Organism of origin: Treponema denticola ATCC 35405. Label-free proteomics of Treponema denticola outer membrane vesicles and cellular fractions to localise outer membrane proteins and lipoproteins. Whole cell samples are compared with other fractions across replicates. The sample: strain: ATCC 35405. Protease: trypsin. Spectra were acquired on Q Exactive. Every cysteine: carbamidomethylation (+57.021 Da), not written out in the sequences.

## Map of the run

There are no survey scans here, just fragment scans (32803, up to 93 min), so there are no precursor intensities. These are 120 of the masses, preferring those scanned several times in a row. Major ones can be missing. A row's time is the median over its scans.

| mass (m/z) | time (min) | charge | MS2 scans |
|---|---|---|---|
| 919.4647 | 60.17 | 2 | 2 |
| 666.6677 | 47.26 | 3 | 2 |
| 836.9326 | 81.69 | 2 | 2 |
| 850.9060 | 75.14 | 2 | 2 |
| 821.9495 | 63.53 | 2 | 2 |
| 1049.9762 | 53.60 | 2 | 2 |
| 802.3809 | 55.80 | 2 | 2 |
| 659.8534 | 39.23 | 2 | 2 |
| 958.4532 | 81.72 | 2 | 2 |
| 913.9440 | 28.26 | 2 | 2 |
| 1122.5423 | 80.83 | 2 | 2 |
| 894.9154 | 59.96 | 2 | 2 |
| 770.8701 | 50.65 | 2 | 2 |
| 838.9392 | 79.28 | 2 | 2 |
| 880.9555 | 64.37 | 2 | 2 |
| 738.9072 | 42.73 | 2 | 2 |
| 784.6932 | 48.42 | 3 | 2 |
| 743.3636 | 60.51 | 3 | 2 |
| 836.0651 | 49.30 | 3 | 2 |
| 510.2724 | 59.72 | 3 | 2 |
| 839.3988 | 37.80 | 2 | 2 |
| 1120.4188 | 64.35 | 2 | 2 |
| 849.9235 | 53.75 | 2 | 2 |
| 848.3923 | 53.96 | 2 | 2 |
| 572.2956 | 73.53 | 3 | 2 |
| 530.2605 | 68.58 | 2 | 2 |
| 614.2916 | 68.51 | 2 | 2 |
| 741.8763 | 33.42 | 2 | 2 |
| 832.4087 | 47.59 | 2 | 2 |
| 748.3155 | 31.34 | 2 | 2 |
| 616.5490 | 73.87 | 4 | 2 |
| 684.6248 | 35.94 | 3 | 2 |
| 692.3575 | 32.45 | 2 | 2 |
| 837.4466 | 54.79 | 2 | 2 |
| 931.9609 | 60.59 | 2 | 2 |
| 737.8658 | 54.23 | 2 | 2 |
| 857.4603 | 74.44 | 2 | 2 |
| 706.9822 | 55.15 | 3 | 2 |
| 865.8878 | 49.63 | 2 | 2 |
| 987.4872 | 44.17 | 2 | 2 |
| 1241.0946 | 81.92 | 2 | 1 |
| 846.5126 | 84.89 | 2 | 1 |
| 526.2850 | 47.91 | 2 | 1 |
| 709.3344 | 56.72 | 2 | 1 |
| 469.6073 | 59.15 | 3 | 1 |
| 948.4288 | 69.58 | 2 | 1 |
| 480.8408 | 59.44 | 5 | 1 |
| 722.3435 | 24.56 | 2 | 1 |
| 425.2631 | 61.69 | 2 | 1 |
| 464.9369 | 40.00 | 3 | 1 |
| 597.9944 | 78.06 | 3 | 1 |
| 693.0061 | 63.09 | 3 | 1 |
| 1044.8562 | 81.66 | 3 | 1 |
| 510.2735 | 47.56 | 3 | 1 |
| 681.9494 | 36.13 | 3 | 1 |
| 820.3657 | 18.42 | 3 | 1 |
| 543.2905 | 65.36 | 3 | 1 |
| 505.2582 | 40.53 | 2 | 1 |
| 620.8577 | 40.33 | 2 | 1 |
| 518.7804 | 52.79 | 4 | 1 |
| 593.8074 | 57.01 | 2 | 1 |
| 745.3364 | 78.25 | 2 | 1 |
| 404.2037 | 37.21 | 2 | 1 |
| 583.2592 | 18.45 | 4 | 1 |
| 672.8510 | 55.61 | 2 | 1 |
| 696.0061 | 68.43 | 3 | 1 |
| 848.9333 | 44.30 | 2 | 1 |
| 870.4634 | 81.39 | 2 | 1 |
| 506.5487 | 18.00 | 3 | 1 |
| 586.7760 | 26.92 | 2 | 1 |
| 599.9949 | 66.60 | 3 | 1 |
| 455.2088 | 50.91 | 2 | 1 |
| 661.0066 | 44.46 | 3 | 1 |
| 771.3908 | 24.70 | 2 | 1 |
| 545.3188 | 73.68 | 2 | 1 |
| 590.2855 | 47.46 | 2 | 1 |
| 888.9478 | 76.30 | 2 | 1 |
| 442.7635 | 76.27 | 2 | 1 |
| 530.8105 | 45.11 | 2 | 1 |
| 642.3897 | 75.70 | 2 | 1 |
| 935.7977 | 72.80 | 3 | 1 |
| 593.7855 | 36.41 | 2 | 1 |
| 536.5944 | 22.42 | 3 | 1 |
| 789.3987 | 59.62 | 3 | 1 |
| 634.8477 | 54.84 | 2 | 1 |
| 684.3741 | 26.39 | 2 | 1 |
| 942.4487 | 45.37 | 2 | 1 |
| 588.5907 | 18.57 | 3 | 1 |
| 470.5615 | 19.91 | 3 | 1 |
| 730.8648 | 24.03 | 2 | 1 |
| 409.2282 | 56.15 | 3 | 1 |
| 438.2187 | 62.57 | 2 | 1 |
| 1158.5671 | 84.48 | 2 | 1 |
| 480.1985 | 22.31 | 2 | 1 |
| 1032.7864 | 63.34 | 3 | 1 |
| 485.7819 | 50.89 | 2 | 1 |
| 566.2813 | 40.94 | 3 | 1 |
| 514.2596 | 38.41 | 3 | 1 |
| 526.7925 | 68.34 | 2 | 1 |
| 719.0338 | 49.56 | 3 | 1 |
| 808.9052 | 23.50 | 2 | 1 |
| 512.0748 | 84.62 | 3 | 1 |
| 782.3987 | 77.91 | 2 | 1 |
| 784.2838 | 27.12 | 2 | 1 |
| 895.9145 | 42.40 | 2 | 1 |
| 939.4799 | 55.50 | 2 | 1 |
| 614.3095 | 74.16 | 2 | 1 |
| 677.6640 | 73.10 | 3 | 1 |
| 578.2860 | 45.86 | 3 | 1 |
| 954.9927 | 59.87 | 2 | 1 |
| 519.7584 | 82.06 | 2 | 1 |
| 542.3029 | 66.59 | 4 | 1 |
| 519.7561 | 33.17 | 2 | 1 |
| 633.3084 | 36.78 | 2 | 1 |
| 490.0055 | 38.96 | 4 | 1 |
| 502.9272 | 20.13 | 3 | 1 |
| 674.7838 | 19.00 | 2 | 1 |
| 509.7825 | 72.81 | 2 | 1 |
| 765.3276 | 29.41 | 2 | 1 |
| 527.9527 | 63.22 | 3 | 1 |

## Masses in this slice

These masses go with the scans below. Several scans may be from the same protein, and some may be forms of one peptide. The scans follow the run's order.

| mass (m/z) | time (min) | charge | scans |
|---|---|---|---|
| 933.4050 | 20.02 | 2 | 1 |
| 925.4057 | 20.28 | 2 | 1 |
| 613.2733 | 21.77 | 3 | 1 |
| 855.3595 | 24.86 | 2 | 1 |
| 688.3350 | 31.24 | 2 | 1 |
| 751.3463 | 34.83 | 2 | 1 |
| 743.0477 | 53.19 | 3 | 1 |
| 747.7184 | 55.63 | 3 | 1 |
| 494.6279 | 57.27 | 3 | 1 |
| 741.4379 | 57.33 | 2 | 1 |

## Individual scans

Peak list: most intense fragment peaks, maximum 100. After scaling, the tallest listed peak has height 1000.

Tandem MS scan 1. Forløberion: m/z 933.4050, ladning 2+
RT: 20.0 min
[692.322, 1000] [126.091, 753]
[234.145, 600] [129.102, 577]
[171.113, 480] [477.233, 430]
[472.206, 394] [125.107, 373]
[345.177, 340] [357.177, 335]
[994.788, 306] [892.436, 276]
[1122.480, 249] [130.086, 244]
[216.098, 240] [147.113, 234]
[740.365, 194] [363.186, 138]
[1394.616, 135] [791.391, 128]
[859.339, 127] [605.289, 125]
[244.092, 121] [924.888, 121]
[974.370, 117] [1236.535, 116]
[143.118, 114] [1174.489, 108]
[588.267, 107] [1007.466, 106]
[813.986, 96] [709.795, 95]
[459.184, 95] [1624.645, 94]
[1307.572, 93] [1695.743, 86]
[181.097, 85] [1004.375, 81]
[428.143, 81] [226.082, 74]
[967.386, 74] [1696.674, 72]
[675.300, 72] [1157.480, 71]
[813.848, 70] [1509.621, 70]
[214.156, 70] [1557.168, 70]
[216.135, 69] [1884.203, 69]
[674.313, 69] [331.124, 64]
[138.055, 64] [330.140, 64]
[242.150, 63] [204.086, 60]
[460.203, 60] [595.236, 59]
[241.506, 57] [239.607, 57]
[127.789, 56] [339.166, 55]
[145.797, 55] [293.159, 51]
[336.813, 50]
Annotation: 129.10 [y1-H2O] | 130.09 [y1-NH3] | 143.12 [a1] | 147.11 [y1] | 171.11 [b1] | 214.16 [a2] | 216.10 [internal SQ] | 216.14 [y2-H2O] | 226.08 [internal NE-H2O] | 234.15 [y2] | 242.15 [b2] | 244.09 [internal NE] | 330.14 [internal SQN] | 331.12 [internal NES] | 339.17 [b3-H2O] | 345.18 [y3-H2O] | 357.18 [b3] | 363.19 [y3] | 459.18 [internal SQNE] | 460.20 [y4-NH3] | 472.21 [b4] | 477.23 [y4] | 588.27 [y5-NH3] | 605.29 [y5] | 674.31 [y6-H2O] | 675.30 [y6-NH3] | 692.32 [y6] | 791.39 [y7] | 859.34 [b8] | 892.44 [y8] | 924.89 [precursor-NH3²⁺] | 974.37 [b9] | 1007.47 [y9] | 1174.49 [b11] | 1236.54 [y11] | 1307.57 [y12] | 1394.62 [y13] | 1509.62 [y14] | 1624.65 [y15]
Best candidate: (ac)-KADDSANDDTVSQNESK (probable)

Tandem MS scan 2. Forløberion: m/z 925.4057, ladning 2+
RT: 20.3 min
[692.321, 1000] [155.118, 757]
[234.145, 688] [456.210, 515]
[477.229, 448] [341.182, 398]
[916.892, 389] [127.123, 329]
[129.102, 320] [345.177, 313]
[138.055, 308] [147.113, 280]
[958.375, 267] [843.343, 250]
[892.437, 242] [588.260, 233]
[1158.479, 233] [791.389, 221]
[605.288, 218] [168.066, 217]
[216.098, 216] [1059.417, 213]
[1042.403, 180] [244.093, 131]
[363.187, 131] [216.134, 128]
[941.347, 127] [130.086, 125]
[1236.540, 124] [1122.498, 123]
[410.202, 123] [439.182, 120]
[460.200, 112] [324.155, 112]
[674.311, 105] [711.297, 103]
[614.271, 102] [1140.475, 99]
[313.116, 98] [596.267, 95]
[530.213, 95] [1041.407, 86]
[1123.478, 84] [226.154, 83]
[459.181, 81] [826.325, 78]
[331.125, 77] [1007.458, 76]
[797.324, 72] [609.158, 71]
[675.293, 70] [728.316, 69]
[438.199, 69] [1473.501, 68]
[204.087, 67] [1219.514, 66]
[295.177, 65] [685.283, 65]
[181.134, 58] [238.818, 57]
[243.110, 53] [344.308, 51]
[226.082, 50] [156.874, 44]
Compared with scan 1, the neutral mass is about 16.00 Da lighter. Recurring here: that scan's y3, y4, y5, y6, y7, y8, y9 and y11. Moved by the same mass: that scan's b1 to 155.12, b2 to 226.15, b3 to 341.18, b4 to 456.21, b8 to 843.34.
Annotation: 127.12 [a1] | 129.10 [y1-H2O] | 130.09 [y1-NH3] | 147.11 [y1] | 155.12 [b1] | 216.10 [internal SQ] | 216.13 [y2-H2O] | 226.08 [internal NE-H2O] | 226.15 [b2] | 234.15 [y2] | 243.11 [internal QN] | 244.09 [internal NE] | 313.12 [internal NES-H2O] | 324.16 [b3-NH3] | 331.13 [internal NES] | 341.18 [b3] | 345.18 [y3-H2O] | 363.19 [y3] | 438.20 [b4-H2O] | 439.18 [b4-NH3] | 456.21 [b4] | 459.18 [internal SQNE] | 460.20 [y4-NH3] | 477.23 [y4] | 530.21 [b10²⁺] | 588.26 [y5-NH3] | 596.27 [b6-H2O] | 605.29 [y5] | 614.27 [b6] | 674.31 [y6-H2O] | 675.29 [y6-NH3] | 692.32 [y6] | 711.30 [b7-NH3] | 728.32 [b7] | 791.39 [y7] | 826.33 [b8-NH3] | 843.34 [b8] | 892.44 [y8] | 916.89 [precursor-NH3²⁺] | 941.35 [b9-NH3] | 958.38 [b9] | 1007.46 [y9] | 1041.41 [b10-H2O] | 1042.40 [b10-NH3] | 1059.42 [b10] | 1122.50 [y10] | 1140.48 [b11-H2O] | 1158.48 [b11] | 1219.51 [y11-NH3] | 1236.54 [y11]
Best candidate: (+26)-KADDSANDDTVSQNESK (probable)

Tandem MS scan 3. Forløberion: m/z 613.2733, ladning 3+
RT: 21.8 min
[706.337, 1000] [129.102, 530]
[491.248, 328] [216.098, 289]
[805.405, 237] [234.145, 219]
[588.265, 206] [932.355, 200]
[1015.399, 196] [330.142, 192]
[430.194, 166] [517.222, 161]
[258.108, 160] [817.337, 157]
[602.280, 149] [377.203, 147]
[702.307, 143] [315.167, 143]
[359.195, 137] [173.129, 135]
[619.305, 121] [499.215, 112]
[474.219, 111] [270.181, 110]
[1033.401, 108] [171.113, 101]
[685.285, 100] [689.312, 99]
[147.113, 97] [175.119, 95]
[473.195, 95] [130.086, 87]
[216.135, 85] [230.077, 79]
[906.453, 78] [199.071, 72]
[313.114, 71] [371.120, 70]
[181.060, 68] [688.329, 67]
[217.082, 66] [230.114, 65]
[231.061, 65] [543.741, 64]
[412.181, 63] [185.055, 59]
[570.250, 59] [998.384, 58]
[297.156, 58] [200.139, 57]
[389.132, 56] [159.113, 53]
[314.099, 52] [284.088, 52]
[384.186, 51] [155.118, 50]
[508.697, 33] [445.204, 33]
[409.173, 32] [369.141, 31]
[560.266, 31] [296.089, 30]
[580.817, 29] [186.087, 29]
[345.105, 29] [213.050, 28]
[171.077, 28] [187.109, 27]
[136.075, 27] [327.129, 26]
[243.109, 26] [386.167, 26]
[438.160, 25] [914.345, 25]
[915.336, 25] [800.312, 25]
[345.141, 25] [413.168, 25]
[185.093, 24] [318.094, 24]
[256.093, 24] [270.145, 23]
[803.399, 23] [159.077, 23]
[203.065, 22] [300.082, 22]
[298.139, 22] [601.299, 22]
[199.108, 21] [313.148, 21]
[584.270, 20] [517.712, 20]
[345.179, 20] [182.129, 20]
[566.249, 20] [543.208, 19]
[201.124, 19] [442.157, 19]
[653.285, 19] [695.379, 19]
Annotation: 129.10 [y1-H2O] | 130.09 [y1-NH3] | 147.11 [y1] | 159.08 [internal SA] | 159.11 [internal VS-CO] | 173.13 [internal TV-CO] | 182.13 [b2-H2O] | 185.06 [internal DS-H2O] | 186.09 [internal AN] | 187.11 [internal VS] | 199.07 [internal DT-H2O] | 200.14 [b2] | 201.12 [internal TV] | 203.07 [internal DS] | 216.10 [internal SQ] | 216.14 [y2-H2O] | 217.08 [internal DT] | 230.08 [internal ND] | 230.11 [internal NE(me)-CO] | 231.06 [internal DD] | 234.15 [y2] | 243.11 [internal QN] | 258.11 [internal NE(me)] | 297.16 [b3-H2O] | 298.14 [b3-NH3] | 300.08 [internal DDS-H2O] | 315.17 [b3] | 318.09 [internal DDS] | 327.13 [internal NE(me)S-H2O] | 330.14 [internal SQN] | 345.11 [internal NDD] | 345.14 [internal NE(me)S] | 359.20 [y3-H2O] | 377.20 [y3] | 386.17 [internal QNE(me)] | 389.13 [internal ADDS] | 409.17 [b8²⁺] | 412.18 [b4-H2O] | 413.17 [b4-NH3] | 430.19 [b4] | 474.22 [y4-NH3] | 491.25 [y4] | 499.22 [b5-H2O] | 508.70 [b10-NH3²⁺] | 517.22 [b5] | 560.27 [a6] | 570.25 [b6-H2O] | 588.27 [b6] | 601.30 [y5-H2O] | 602.28 [y5-NH3] | 619.31 [y5] | 685.29 [b7-NH3] | 688.33 [y6-H2O] | 689.31 [y6-NH3] | 702.31 [b7] | 706.34 [y6] | 800.31 [b8-NH3] | 805.41 [y7] | 817.34 [b8] | 906.45 [y8] | 914.35 [b9-H2O] | 915.34 [b9-NH3] | 932.36 [b9] | 1015.40 [b10-H2O] | 1033.40 [b10]
Best candidate: KADDSANDDTVSQNE(me)SK (probable)

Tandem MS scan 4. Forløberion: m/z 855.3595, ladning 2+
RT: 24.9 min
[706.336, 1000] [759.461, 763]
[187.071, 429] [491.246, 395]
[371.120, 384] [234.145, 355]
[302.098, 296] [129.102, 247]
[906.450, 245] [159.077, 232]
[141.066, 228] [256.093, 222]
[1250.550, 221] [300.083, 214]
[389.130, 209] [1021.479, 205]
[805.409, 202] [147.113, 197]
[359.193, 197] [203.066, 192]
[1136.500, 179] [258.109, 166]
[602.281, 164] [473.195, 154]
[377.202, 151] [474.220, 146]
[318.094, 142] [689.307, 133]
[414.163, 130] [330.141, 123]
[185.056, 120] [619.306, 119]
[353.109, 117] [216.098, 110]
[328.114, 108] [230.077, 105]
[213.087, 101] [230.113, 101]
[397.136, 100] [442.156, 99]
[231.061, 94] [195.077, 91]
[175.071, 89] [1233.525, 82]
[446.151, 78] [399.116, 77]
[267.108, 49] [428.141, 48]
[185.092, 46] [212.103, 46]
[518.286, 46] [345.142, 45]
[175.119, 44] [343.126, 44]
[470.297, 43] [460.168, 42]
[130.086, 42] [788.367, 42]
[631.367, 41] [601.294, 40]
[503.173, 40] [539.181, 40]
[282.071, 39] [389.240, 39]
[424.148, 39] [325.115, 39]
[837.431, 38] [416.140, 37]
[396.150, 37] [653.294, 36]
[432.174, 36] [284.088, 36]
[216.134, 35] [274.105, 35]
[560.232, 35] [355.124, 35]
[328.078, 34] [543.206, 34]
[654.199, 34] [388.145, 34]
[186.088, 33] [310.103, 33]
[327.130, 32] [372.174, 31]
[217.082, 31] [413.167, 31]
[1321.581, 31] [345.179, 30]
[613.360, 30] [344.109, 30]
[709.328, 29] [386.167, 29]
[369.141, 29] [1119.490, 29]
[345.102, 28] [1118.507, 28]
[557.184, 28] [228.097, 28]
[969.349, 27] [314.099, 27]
Against scan 3, the neutral mass is about 128.09 Da lighter. The peaks in common include that scan's y1, y2, y3, y4, y5, y6, y7 and y8. Moved by the same mass: that scan's b3 to 187.07 (b2 here), b4 to 302.10 (b3 here), b5 to 389.13 (b4 here), b6 to 460.17 (b5 here).
Annotation: 129.10 [y1-H2O] | 130.09 [y1-NH3] | 147.11 [y1] | 159.08 [a2] | 175.07 [internal DS-CO] | 185.06 [internal DS-H2O] | 186.09 [internal AN] | 187.07 [b2] | 203.07 [internal DS] | 216.10 [internal SQ] | 216.13 [y2-H2O] | 217.08 [internal DT] | 230.08 [internal ND] | 230.11 [internal NE(me)-CO] | 231.06 [internal DD] | 234.15 [y2] | 258.11 [internal NE(me)] | 274.11 [a3] | 284.09 [b3-H2O] | 300.08 [internal DDS-H2O] | 302.10 [b3] | 318.09 [internal DDS] | 327.13 [internal NE(me)S-H2O] | 330.14 [internal SQN] | 345.10 [internal NDD] | 345.14 [internal NE(me)S] | 359.19 [y3-H2O] | 371.12 [b4-H2O] | 377.20 [y3] | 386.17 [internal QNE(me)] | 388.15 [internal DSAN] | 389.13 [b4] | 416.14 [internal ANDD] | 432.17 [a5] | 442.16 [b5-H2O] | 446.15 [internal NDDT] | 460.17 [b5] | 474.22 [y4-NH3] | 491.25 [y4] | 557.18 [b6-NH3] | 601.29 [y5-H2O] | 602.28 [y5-NH3] | 619.31 [y5] | 689.31 [y6-NH3] | 706.34 [y6] | 805.41 [y7] | 906.45 [y8] | 1021.48 [y9] | 1119.49 [y10-NH3] | 1136.50 [y10] | 1233.53 [y11-NH3] | 1250.55 [y11] | 1321.58 [y12]
Best candidate: ADDSANDDTVSQNE(me)SK (probable)

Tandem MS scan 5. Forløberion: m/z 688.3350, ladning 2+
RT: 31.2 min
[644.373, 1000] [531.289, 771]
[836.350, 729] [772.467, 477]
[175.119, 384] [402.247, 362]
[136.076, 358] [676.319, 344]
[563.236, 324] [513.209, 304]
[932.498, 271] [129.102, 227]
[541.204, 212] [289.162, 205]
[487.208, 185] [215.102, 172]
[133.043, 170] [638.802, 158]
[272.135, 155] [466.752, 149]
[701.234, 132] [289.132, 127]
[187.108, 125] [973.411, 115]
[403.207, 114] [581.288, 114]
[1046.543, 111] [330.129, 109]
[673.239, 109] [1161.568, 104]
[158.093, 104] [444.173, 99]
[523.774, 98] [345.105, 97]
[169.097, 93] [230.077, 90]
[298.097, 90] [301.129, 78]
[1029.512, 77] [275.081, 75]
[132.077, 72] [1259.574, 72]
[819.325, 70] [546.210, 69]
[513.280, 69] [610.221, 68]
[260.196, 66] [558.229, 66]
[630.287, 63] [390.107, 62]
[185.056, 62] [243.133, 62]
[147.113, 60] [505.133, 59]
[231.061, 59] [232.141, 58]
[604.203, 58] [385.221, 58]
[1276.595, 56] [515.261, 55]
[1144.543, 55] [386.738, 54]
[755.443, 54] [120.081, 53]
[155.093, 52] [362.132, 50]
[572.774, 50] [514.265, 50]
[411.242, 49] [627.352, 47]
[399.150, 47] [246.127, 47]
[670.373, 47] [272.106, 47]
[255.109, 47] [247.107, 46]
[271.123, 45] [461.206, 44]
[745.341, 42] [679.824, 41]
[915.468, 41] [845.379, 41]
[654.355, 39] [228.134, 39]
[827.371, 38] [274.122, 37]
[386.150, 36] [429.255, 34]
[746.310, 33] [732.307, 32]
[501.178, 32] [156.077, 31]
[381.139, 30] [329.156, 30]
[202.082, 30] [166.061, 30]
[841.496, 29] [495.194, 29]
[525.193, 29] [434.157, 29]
Annotation: 133.04 [C(cam) immonium] | 158.09 [y1-NH3] | 175.12 [y1] | 187.11 [a2] | 202.08 [internal DN-CO] | 215.10 [b2] | 228.13 [internal IN] | 230.08 [internal DN] | 231.06 [internal DD] | 243.13 [internal IE] | 272.14 [y2-NH3] | 275.08 [internal NC] | 289.13 [internal CK] | 289.16 [y2] | 330.13 [b3] | 345.11 [internal DDN] | 385.22 [y3-NH3] | 386.74 [y6²⁺] | 390.11 [internal DNC] | 402.25 [y3] | 444.17 [b4] | 466.75 [y7²⁺] | 505.13 [internal DDNC] | 513.28 [y4-H2O] | 514.27 [y4-NH3] | 515.26 [y8-NH3²⁺] | 523.77 [y8²⁺] | 531.29 [y4] | 572.77 [y9-NH3²⁺] | 581.29 [y9²⁺] | 604.20 [b5] | 627.35 [y5-NH3] | 630.29 [y10-NH3²⁺] | 638.80 [y10²⁺] | 644.37 [y5] | 679.82 [precursor-NH3²⁺] | 755.44 [y6-NH3] | 772.47 [y6] | 827.37 [b7-H2O] | 845.38 [b7] | 915.47 [y7-NH3] | 932.50 [y7] | 1029.51 [y8-NH3] | 1046.54 [y8] | 1144.54 [y9-NH3] | 1161.57 [y9] | 1259.57 [y10-NH3] | 1276.60 [y10]
Best candidate: VDDNCKIEINR (confident)

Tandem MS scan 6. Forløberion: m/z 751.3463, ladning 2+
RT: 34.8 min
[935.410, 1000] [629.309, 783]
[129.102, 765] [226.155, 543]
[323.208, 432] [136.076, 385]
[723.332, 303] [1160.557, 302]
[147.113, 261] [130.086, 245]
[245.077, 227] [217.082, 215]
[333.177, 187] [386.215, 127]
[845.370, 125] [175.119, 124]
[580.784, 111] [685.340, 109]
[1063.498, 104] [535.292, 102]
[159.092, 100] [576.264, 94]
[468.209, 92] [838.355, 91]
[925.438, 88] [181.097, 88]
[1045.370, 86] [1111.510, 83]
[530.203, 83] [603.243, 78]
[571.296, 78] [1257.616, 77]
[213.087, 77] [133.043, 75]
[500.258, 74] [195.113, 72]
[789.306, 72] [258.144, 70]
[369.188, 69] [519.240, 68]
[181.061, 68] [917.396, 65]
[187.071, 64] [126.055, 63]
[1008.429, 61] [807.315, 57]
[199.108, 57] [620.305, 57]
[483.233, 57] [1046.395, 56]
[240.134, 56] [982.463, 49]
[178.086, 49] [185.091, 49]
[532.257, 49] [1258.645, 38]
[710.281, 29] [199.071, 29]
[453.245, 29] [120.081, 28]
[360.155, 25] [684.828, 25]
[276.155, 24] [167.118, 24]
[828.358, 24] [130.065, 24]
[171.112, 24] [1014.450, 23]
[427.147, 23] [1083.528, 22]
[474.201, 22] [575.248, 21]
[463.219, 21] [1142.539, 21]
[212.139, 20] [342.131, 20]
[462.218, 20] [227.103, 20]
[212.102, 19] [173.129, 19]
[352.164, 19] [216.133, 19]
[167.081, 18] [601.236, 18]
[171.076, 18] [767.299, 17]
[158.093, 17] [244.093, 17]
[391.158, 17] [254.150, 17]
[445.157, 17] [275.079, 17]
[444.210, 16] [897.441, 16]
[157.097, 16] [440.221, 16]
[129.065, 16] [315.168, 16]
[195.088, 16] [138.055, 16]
Annotation: 120.08 [F immonium] | 129.10 [y1-H2O] | 130.09 [y1-NH3] | 147.11 [y1] | 167.12 [internal PP-CO] | 185.09 [internal PD-CO] | 187.07 [internal GE] | 195.11 [internal PP] | 199.11 [internal EP-CO] | 213.09 [internal PD] | 217.08 [a2] | 226.16 [internal PK] | 227.10 [internal EP] | 244.09 [internal GGE] | 245.08 [b2] | 258.14 [y2-H2O] | 276.16 [y2] | 315.17 [y3-H2O] | 323.21 [internal PPK] | 333.18 [y3] | 342.13 [b3] | 360.16 [internal PDF] | 391.16 [internal FGGE] | 444.21 [y4-H2O] | 462.22 [y4] | 468.21 [y9²⁺] | 474.20 [internal PDFGG] | 519.24 [y5] | 532.26 [y10²⁺] | 576.26 [y6] | 580.78 [y11²⁺] | 603.24 [internal PDFGGE] | 620.31 [y12-H2O²⁺] | 629.31 [y12²⁺] | 684.83 [y13-H2O²⁺] | 723.33 [y7] | 838.36 [y8] | 917.40 [y9-H2O] | 935.41 [y9] | 1063.50 [y10] | 1142.54 [y11-H2O] | 1160.56 [y11] | 1257.62 [y12]
Best candidate: DEPPKPDFGGEGEK (confident)

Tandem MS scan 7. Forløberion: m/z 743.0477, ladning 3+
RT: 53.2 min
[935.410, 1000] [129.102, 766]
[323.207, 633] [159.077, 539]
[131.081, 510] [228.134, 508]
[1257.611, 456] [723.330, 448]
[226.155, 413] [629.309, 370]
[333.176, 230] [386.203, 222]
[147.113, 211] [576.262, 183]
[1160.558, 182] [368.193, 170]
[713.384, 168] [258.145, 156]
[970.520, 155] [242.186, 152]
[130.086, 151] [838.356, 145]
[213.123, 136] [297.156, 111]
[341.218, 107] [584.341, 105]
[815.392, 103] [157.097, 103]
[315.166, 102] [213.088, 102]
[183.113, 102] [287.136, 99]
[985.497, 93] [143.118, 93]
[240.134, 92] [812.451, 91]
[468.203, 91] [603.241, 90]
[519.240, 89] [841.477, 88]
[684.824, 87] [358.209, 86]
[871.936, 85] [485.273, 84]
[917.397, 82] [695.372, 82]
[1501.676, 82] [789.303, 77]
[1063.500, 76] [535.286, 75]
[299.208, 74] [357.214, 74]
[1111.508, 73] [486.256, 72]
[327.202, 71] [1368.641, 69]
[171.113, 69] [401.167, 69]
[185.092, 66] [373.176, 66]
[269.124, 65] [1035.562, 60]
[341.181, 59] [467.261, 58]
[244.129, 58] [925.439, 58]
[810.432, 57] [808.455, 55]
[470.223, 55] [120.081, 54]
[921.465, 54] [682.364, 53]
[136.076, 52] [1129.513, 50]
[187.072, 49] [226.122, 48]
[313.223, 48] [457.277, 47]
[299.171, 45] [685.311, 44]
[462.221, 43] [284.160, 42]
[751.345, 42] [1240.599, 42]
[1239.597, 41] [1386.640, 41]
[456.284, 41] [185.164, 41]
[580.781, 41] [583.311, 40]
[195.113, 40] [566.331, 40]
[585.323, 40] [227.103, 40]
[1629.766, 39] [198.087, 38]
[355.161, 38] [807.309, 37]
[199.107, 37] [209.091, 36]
Compared with scan 6, this peptide measures about 725.44 Da heavier. Shared peaks include scan 6's y7, y8, y9, y10, y11, y11²⁺, y12 and y12²⁺. Shifted by that mass: that scan's b2 to 970.52 (b10 here).
Annotation: 120.08 [F immonium] | 129.10 [y1-H2O] | 130.09 [y1-NH3] | 131.08 [a2] | 143.12 [internal AV-CO] | 147.11 [y1] | 157.10 [internal VG] | 159.08 [b2] | 171.11 [internal AV] | 185.09 [internal PD-CO] | 187.07 [internal GE] | 195.11 [internal PP] | 199.11 [internal EP-CO] | 209.09 [internal EP-H2O] | 213.09 [internal PD] | 226.16 [internal PK] | 227.10 [internal EP] | 228.13 [internal AVG] | 240.13 [b3-H2O] | 242.19 [internal LK] | 244.13 [internal KD] | 258.15 [b3] | 297.16 [b4-H2O] | 299.17 [internal AVGA] | 315.17 [b4] | 323.21 [internal PPK] | 327.20 [internal VGAV] | 333.18 [y3] | 341.18 [internal KPD] | 341.22 [internal GAVL] | 357.21 [internal LKD] | 358.21 [a5] | 368.19 [b5-H2O] | 386.20 [b5] | 456.28 [internal VLKD] | 457.28 [a6] | 462.22 [y4] | 467.26 [b6-H2O] | 470.22 [internal KDEP] | 485.27 [b6] | 486.26 [internal LKDE] | 519.24 [y5] | 535.29 [internal PPKPD] | 576.26 [y6] | 580.78 [y11²⁺] | 603.24 [internal PDFGGE] | 629.31 [y12²⁺] | 684.82 [y13-H2O²⁺] | 685.31 [y13-NH3²⁺] | 723.33 [y7] | 751.35 [y14²⁺] | 815.39 [y15²⁺] | 838.36 [y8] | 841.48 [b9] | 871.94 [y16²⁺] | 917.40 [y9-H2O] | 921.47 [y17²⁺] | 935.41 [y9] | 970.52 [b10] | 985.50 [y19²⁺] | 1063.50 [y10] | 1160.56 [y11] | 1239.60 [y12-H2O] | 1240.60 [y12-H2O M+1] | 1257.61 [y12] | 1368.64 [y13-H2O] | 1386.64 [y13] | 1501.68 [y14] | 1629.77 [y15]
Best candidate: SAVGAVLKDEPPKPDFGGEGEK (confident)

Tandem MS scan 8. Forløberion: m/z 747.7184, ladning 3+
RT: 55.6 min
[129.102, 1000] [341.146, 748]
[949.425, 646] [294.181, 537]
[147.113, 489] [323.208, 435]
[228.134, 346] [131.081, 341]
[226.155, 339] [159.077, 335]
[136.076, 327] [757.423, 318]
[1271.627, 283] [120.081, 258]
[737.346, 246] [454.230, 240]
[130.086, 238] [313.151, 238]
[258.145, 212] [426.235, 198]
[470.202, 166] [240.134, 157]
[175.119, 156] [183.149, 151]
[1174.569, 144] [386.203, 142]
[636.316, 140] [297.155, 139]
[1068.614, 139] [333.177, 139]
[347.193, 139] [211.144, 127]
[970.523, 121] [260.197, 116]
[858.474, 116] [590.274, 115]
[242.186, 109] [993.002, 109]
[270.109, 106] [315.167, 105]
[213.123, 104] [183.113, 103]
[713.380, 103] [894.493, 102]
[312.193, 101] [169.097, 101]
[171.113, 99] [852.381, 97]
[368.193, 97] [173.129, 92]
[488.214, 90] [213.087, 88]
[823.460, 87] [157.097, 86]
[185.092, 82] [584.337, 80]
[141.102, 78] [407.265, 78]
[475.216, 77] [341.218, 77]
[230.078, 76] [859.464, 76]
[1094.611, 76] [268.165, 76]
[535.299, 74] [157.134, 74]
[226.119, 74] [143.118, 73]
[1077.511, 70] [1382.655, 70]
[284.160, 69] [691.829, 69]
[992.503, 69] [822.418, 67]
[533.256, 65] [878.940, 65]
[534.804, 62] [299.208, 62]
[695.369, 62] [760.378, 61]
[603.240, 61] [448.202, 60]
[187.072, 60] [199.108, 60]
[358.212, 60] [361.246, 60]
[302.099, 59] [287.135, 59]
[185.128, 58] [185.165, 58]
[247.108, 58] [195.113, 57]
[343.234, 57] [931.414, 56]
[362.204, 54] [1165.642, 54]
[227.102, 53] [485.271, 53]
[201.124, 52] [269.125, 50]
Annotation: 120.08 [F immonium] | 129.10 [y1-H2O] | 130.09 [y1-NH3] | 131.08 [a2] | 147.11 [y1] | 159.08 [b2] | 228.13 [internal AVG] | 240.13 [b3-H2O] | 258.15 [b3] | 297.16 [b4-H2O] | 315.17 [b4] | 323.21 [internal PPK] | 333.18 [y3] | 341.22 [internal GAVL] | 368.19 [b5-H2O] | 386.20 [b5] | 475.22 [y9²⁺] | 485.27 [b6] | 533.26 [y5] | 590.27 [y6] | 636.32 [y12²⁺] | 691.83 [y13-H2O²⁺] | 737.35 [y7] | 823.46 [b9-H2O] | 878.94 [y16²⁺] | 931.41 [y9-H2O] | 949.43 [y9] | 970.52 [b10] | 992.50 [y19²⁺] | 993.00 [y19²⁺ M+1] | 1077.51 [y10] | 1174.57 [y11] | 1271.63 [y12] | 1382.66 [y13-H2O]
Best candidate: SAVGAVLKDEPPKPDFGGE(me)GEK (possible); else SAVGAVLKDEPPKPDFGGEGE(me)K (possible)

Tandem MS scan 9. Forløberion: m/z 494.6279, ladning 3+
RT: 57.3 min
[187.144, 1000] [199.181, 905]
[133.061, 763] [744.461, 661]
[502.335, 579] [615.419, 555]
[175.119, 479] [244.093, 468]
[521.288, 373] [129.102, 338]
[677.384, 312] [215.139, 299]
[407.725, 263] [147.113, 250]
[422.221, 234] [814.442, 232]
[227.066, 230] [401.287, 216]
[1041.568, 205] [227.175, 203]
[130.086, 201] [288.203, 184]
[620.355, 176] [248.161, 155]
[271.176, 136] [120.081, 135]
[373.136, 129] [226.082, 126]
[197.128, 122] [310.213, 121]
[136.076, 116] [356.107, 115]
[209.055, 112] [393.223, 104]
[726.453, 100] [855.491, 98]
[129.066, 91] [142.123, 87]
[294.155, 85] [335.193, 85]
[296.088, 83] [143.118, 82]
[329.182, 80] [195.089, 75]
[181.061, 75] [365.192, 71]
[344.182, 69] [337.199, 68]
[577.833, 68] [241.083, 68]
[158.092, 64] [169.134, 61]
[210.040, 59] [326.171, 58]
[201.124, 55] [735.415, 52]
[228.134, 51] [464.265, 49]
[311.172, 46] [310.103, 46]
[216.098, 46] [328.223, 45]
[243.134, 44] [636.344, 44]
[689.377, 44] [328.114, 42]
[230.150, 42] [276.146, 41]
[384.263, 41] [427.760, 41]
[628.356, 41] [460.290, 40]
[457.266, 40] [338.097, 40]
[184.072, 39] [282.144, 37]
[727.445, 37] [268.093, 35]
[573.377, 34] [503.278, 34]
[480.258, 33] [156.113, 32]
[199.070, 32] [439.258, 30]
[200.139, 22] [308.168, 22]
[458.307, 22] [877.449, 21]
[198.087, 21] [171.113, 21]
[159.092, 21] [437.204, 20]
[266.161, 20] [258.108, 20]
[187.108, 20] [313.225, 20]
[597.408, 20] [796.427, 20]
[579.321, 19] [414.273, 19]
Annotation: 129.10 [y1-H2O] | 130.09 [y1-NH3] | 147.11 [y1] | 159.09 [y3-H2O²⁺] | 199.18 [a2] | 227.18 [b2] | 228.13 [internal IGG] | 230.15 [y2-H2O] | 248.16 [y2] | 294.16 [internal HGV] | 310.21 [b3-H2O] | 328.22 [b3] | 329.18 [internal TIGG] | 335.19 [y3] | 365.19 [internal GGIH] | 393.22 [internal HGVV] | 407.73 [y8²⁺] | 422.22 [y4] | 464.27 [y9²⁺] | 503.28 [y5-H2O] | 521.29 [y5] | 577.83 [y12²⁺] | 620.36 [y6] | 628.36 [y13²⁺] | 677.38 [y7] | 796.43 [y8-H2O] | 814.44 [y8] | 1041.57 [y11]
Best candidate: IITIGGIHGVVSSTK (confident)

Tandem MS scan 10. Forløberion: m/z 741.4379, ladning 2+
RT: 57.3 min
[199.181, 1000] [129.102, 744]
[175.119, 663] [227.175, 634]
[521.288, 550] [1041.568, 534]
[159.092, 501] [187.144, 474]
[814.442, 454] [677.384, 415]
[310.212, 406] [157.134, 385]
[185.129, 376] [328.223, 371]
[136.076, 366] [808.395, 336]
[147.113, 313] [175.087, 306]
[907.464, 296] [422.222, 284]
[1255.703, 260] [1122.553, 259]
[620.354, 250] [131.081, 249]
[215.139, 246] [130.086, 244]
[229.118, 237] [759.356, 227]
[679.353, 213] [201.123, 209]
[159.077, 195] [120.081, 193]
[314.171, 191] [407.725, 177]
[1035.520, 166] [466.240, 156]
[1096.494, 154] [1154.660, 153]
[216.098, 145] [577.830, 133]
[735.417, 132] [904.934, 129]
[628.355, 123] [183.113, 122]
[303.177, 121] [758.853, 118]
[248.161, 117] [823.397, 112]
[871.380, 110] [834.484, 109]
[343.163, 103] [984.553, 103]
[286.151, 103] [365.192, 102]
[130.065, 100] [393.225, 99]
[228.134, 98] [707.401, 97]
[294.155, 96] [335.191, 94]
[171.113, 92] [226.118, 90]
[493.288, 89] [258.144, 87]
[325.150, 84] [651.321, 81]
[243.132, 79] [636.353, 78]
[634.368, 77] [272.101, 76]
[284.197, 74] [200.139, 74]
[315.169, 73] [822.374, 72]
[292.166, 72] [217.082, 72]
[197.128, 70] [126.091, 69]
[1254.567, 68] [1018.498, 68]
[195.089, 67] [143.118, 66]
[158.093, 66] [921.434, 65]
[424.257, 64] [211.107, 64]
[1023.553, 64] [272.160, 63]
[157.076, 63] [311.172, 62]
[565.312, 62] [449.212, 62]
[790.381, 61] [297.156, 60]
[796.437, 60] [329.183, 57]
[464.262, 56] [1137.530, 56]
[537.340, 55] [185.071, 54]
The same neutral mass as scan 9, at another charge and at about the same time. Shared peaks include scan 9's y6, y7, y8, y8²⁺, y9²⁺, y11, y12²⁺ and y13²⁺.
Annotation: 129.10 [y1-H2O] | 130.09 [y1-NH3] | 147.11 [y1] | 199.18 [a2] | 227.18 [b2] | 228.13 [internal IGG] | 248.16 [y2] | 272.16 [internal TIG] | 294.16 [internal HGV] | 310.21 [b3-H2O] | 328.22 [b3] | 329.18 [internal TIGG] | 335.19 [y3] | 365.19 [internal GGIH] | 393.23 [internal HGVV] | 407.73 [y8²⁺] | 422.22 [y4] | 464.26 [y9²⁺] | 521.29 [y5] | 537.34 [b6-H2O] | 577.83 [y12²⁺] | 620.35 [y6] | 628.36 [y13²⁺] | 677.38 [y7] | 796.44 [y8-H2O] | 814.44 [y8] | 984.55 [y10] | 1023.55 [y11-H2O] | 1041.57 [y11] | 1154.66 [y12] | 1255.70 [y13]
Best candidate: IITIGGIHGVVSSTK (confident)

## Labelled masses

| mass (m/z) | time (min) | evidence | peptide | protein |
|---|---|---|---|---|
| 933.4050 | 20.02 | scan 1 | (ac)-KADDSANDDTVSQNESK | yajC |
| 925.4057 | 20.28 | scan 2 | (+26)-KADDSANDDTVSQNESK | yajC |
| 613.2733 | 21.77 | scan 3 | KADDSANDDTVSQNE(me)SK | yajC |
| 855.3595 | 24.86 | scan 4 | ADDSANDDTVSQNE(me)SK | yajC |
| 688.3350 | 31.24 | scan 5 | VDDNCKIEINR | yajC |
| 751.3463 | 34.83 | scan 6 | DEPPKPDFGGEGEK | yajC |
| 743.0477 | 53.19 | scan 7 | SAVGAVLKDEPPKPDFGGEGEK | yajC |
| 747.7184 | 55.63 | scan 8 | SAVGAVLKDEPPKPDFGGE(me)GEK (site uncertain) | yajC |
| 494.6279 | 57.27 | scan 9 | IITIGGIHGVVSSTK | yajC |
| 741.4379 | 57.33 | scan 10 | IITIGGIHGVVSSTK | yajC |

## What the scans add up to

- Scans 1, 2, 3, 4, 5, 6, 7, 8, 9 and 10: 6 peptides of Sec translocon accessory complex subunit YajC (yajC, Q73PW3). These scans cover residues 59-73, 81-113 and 121-137 of its 137 residues.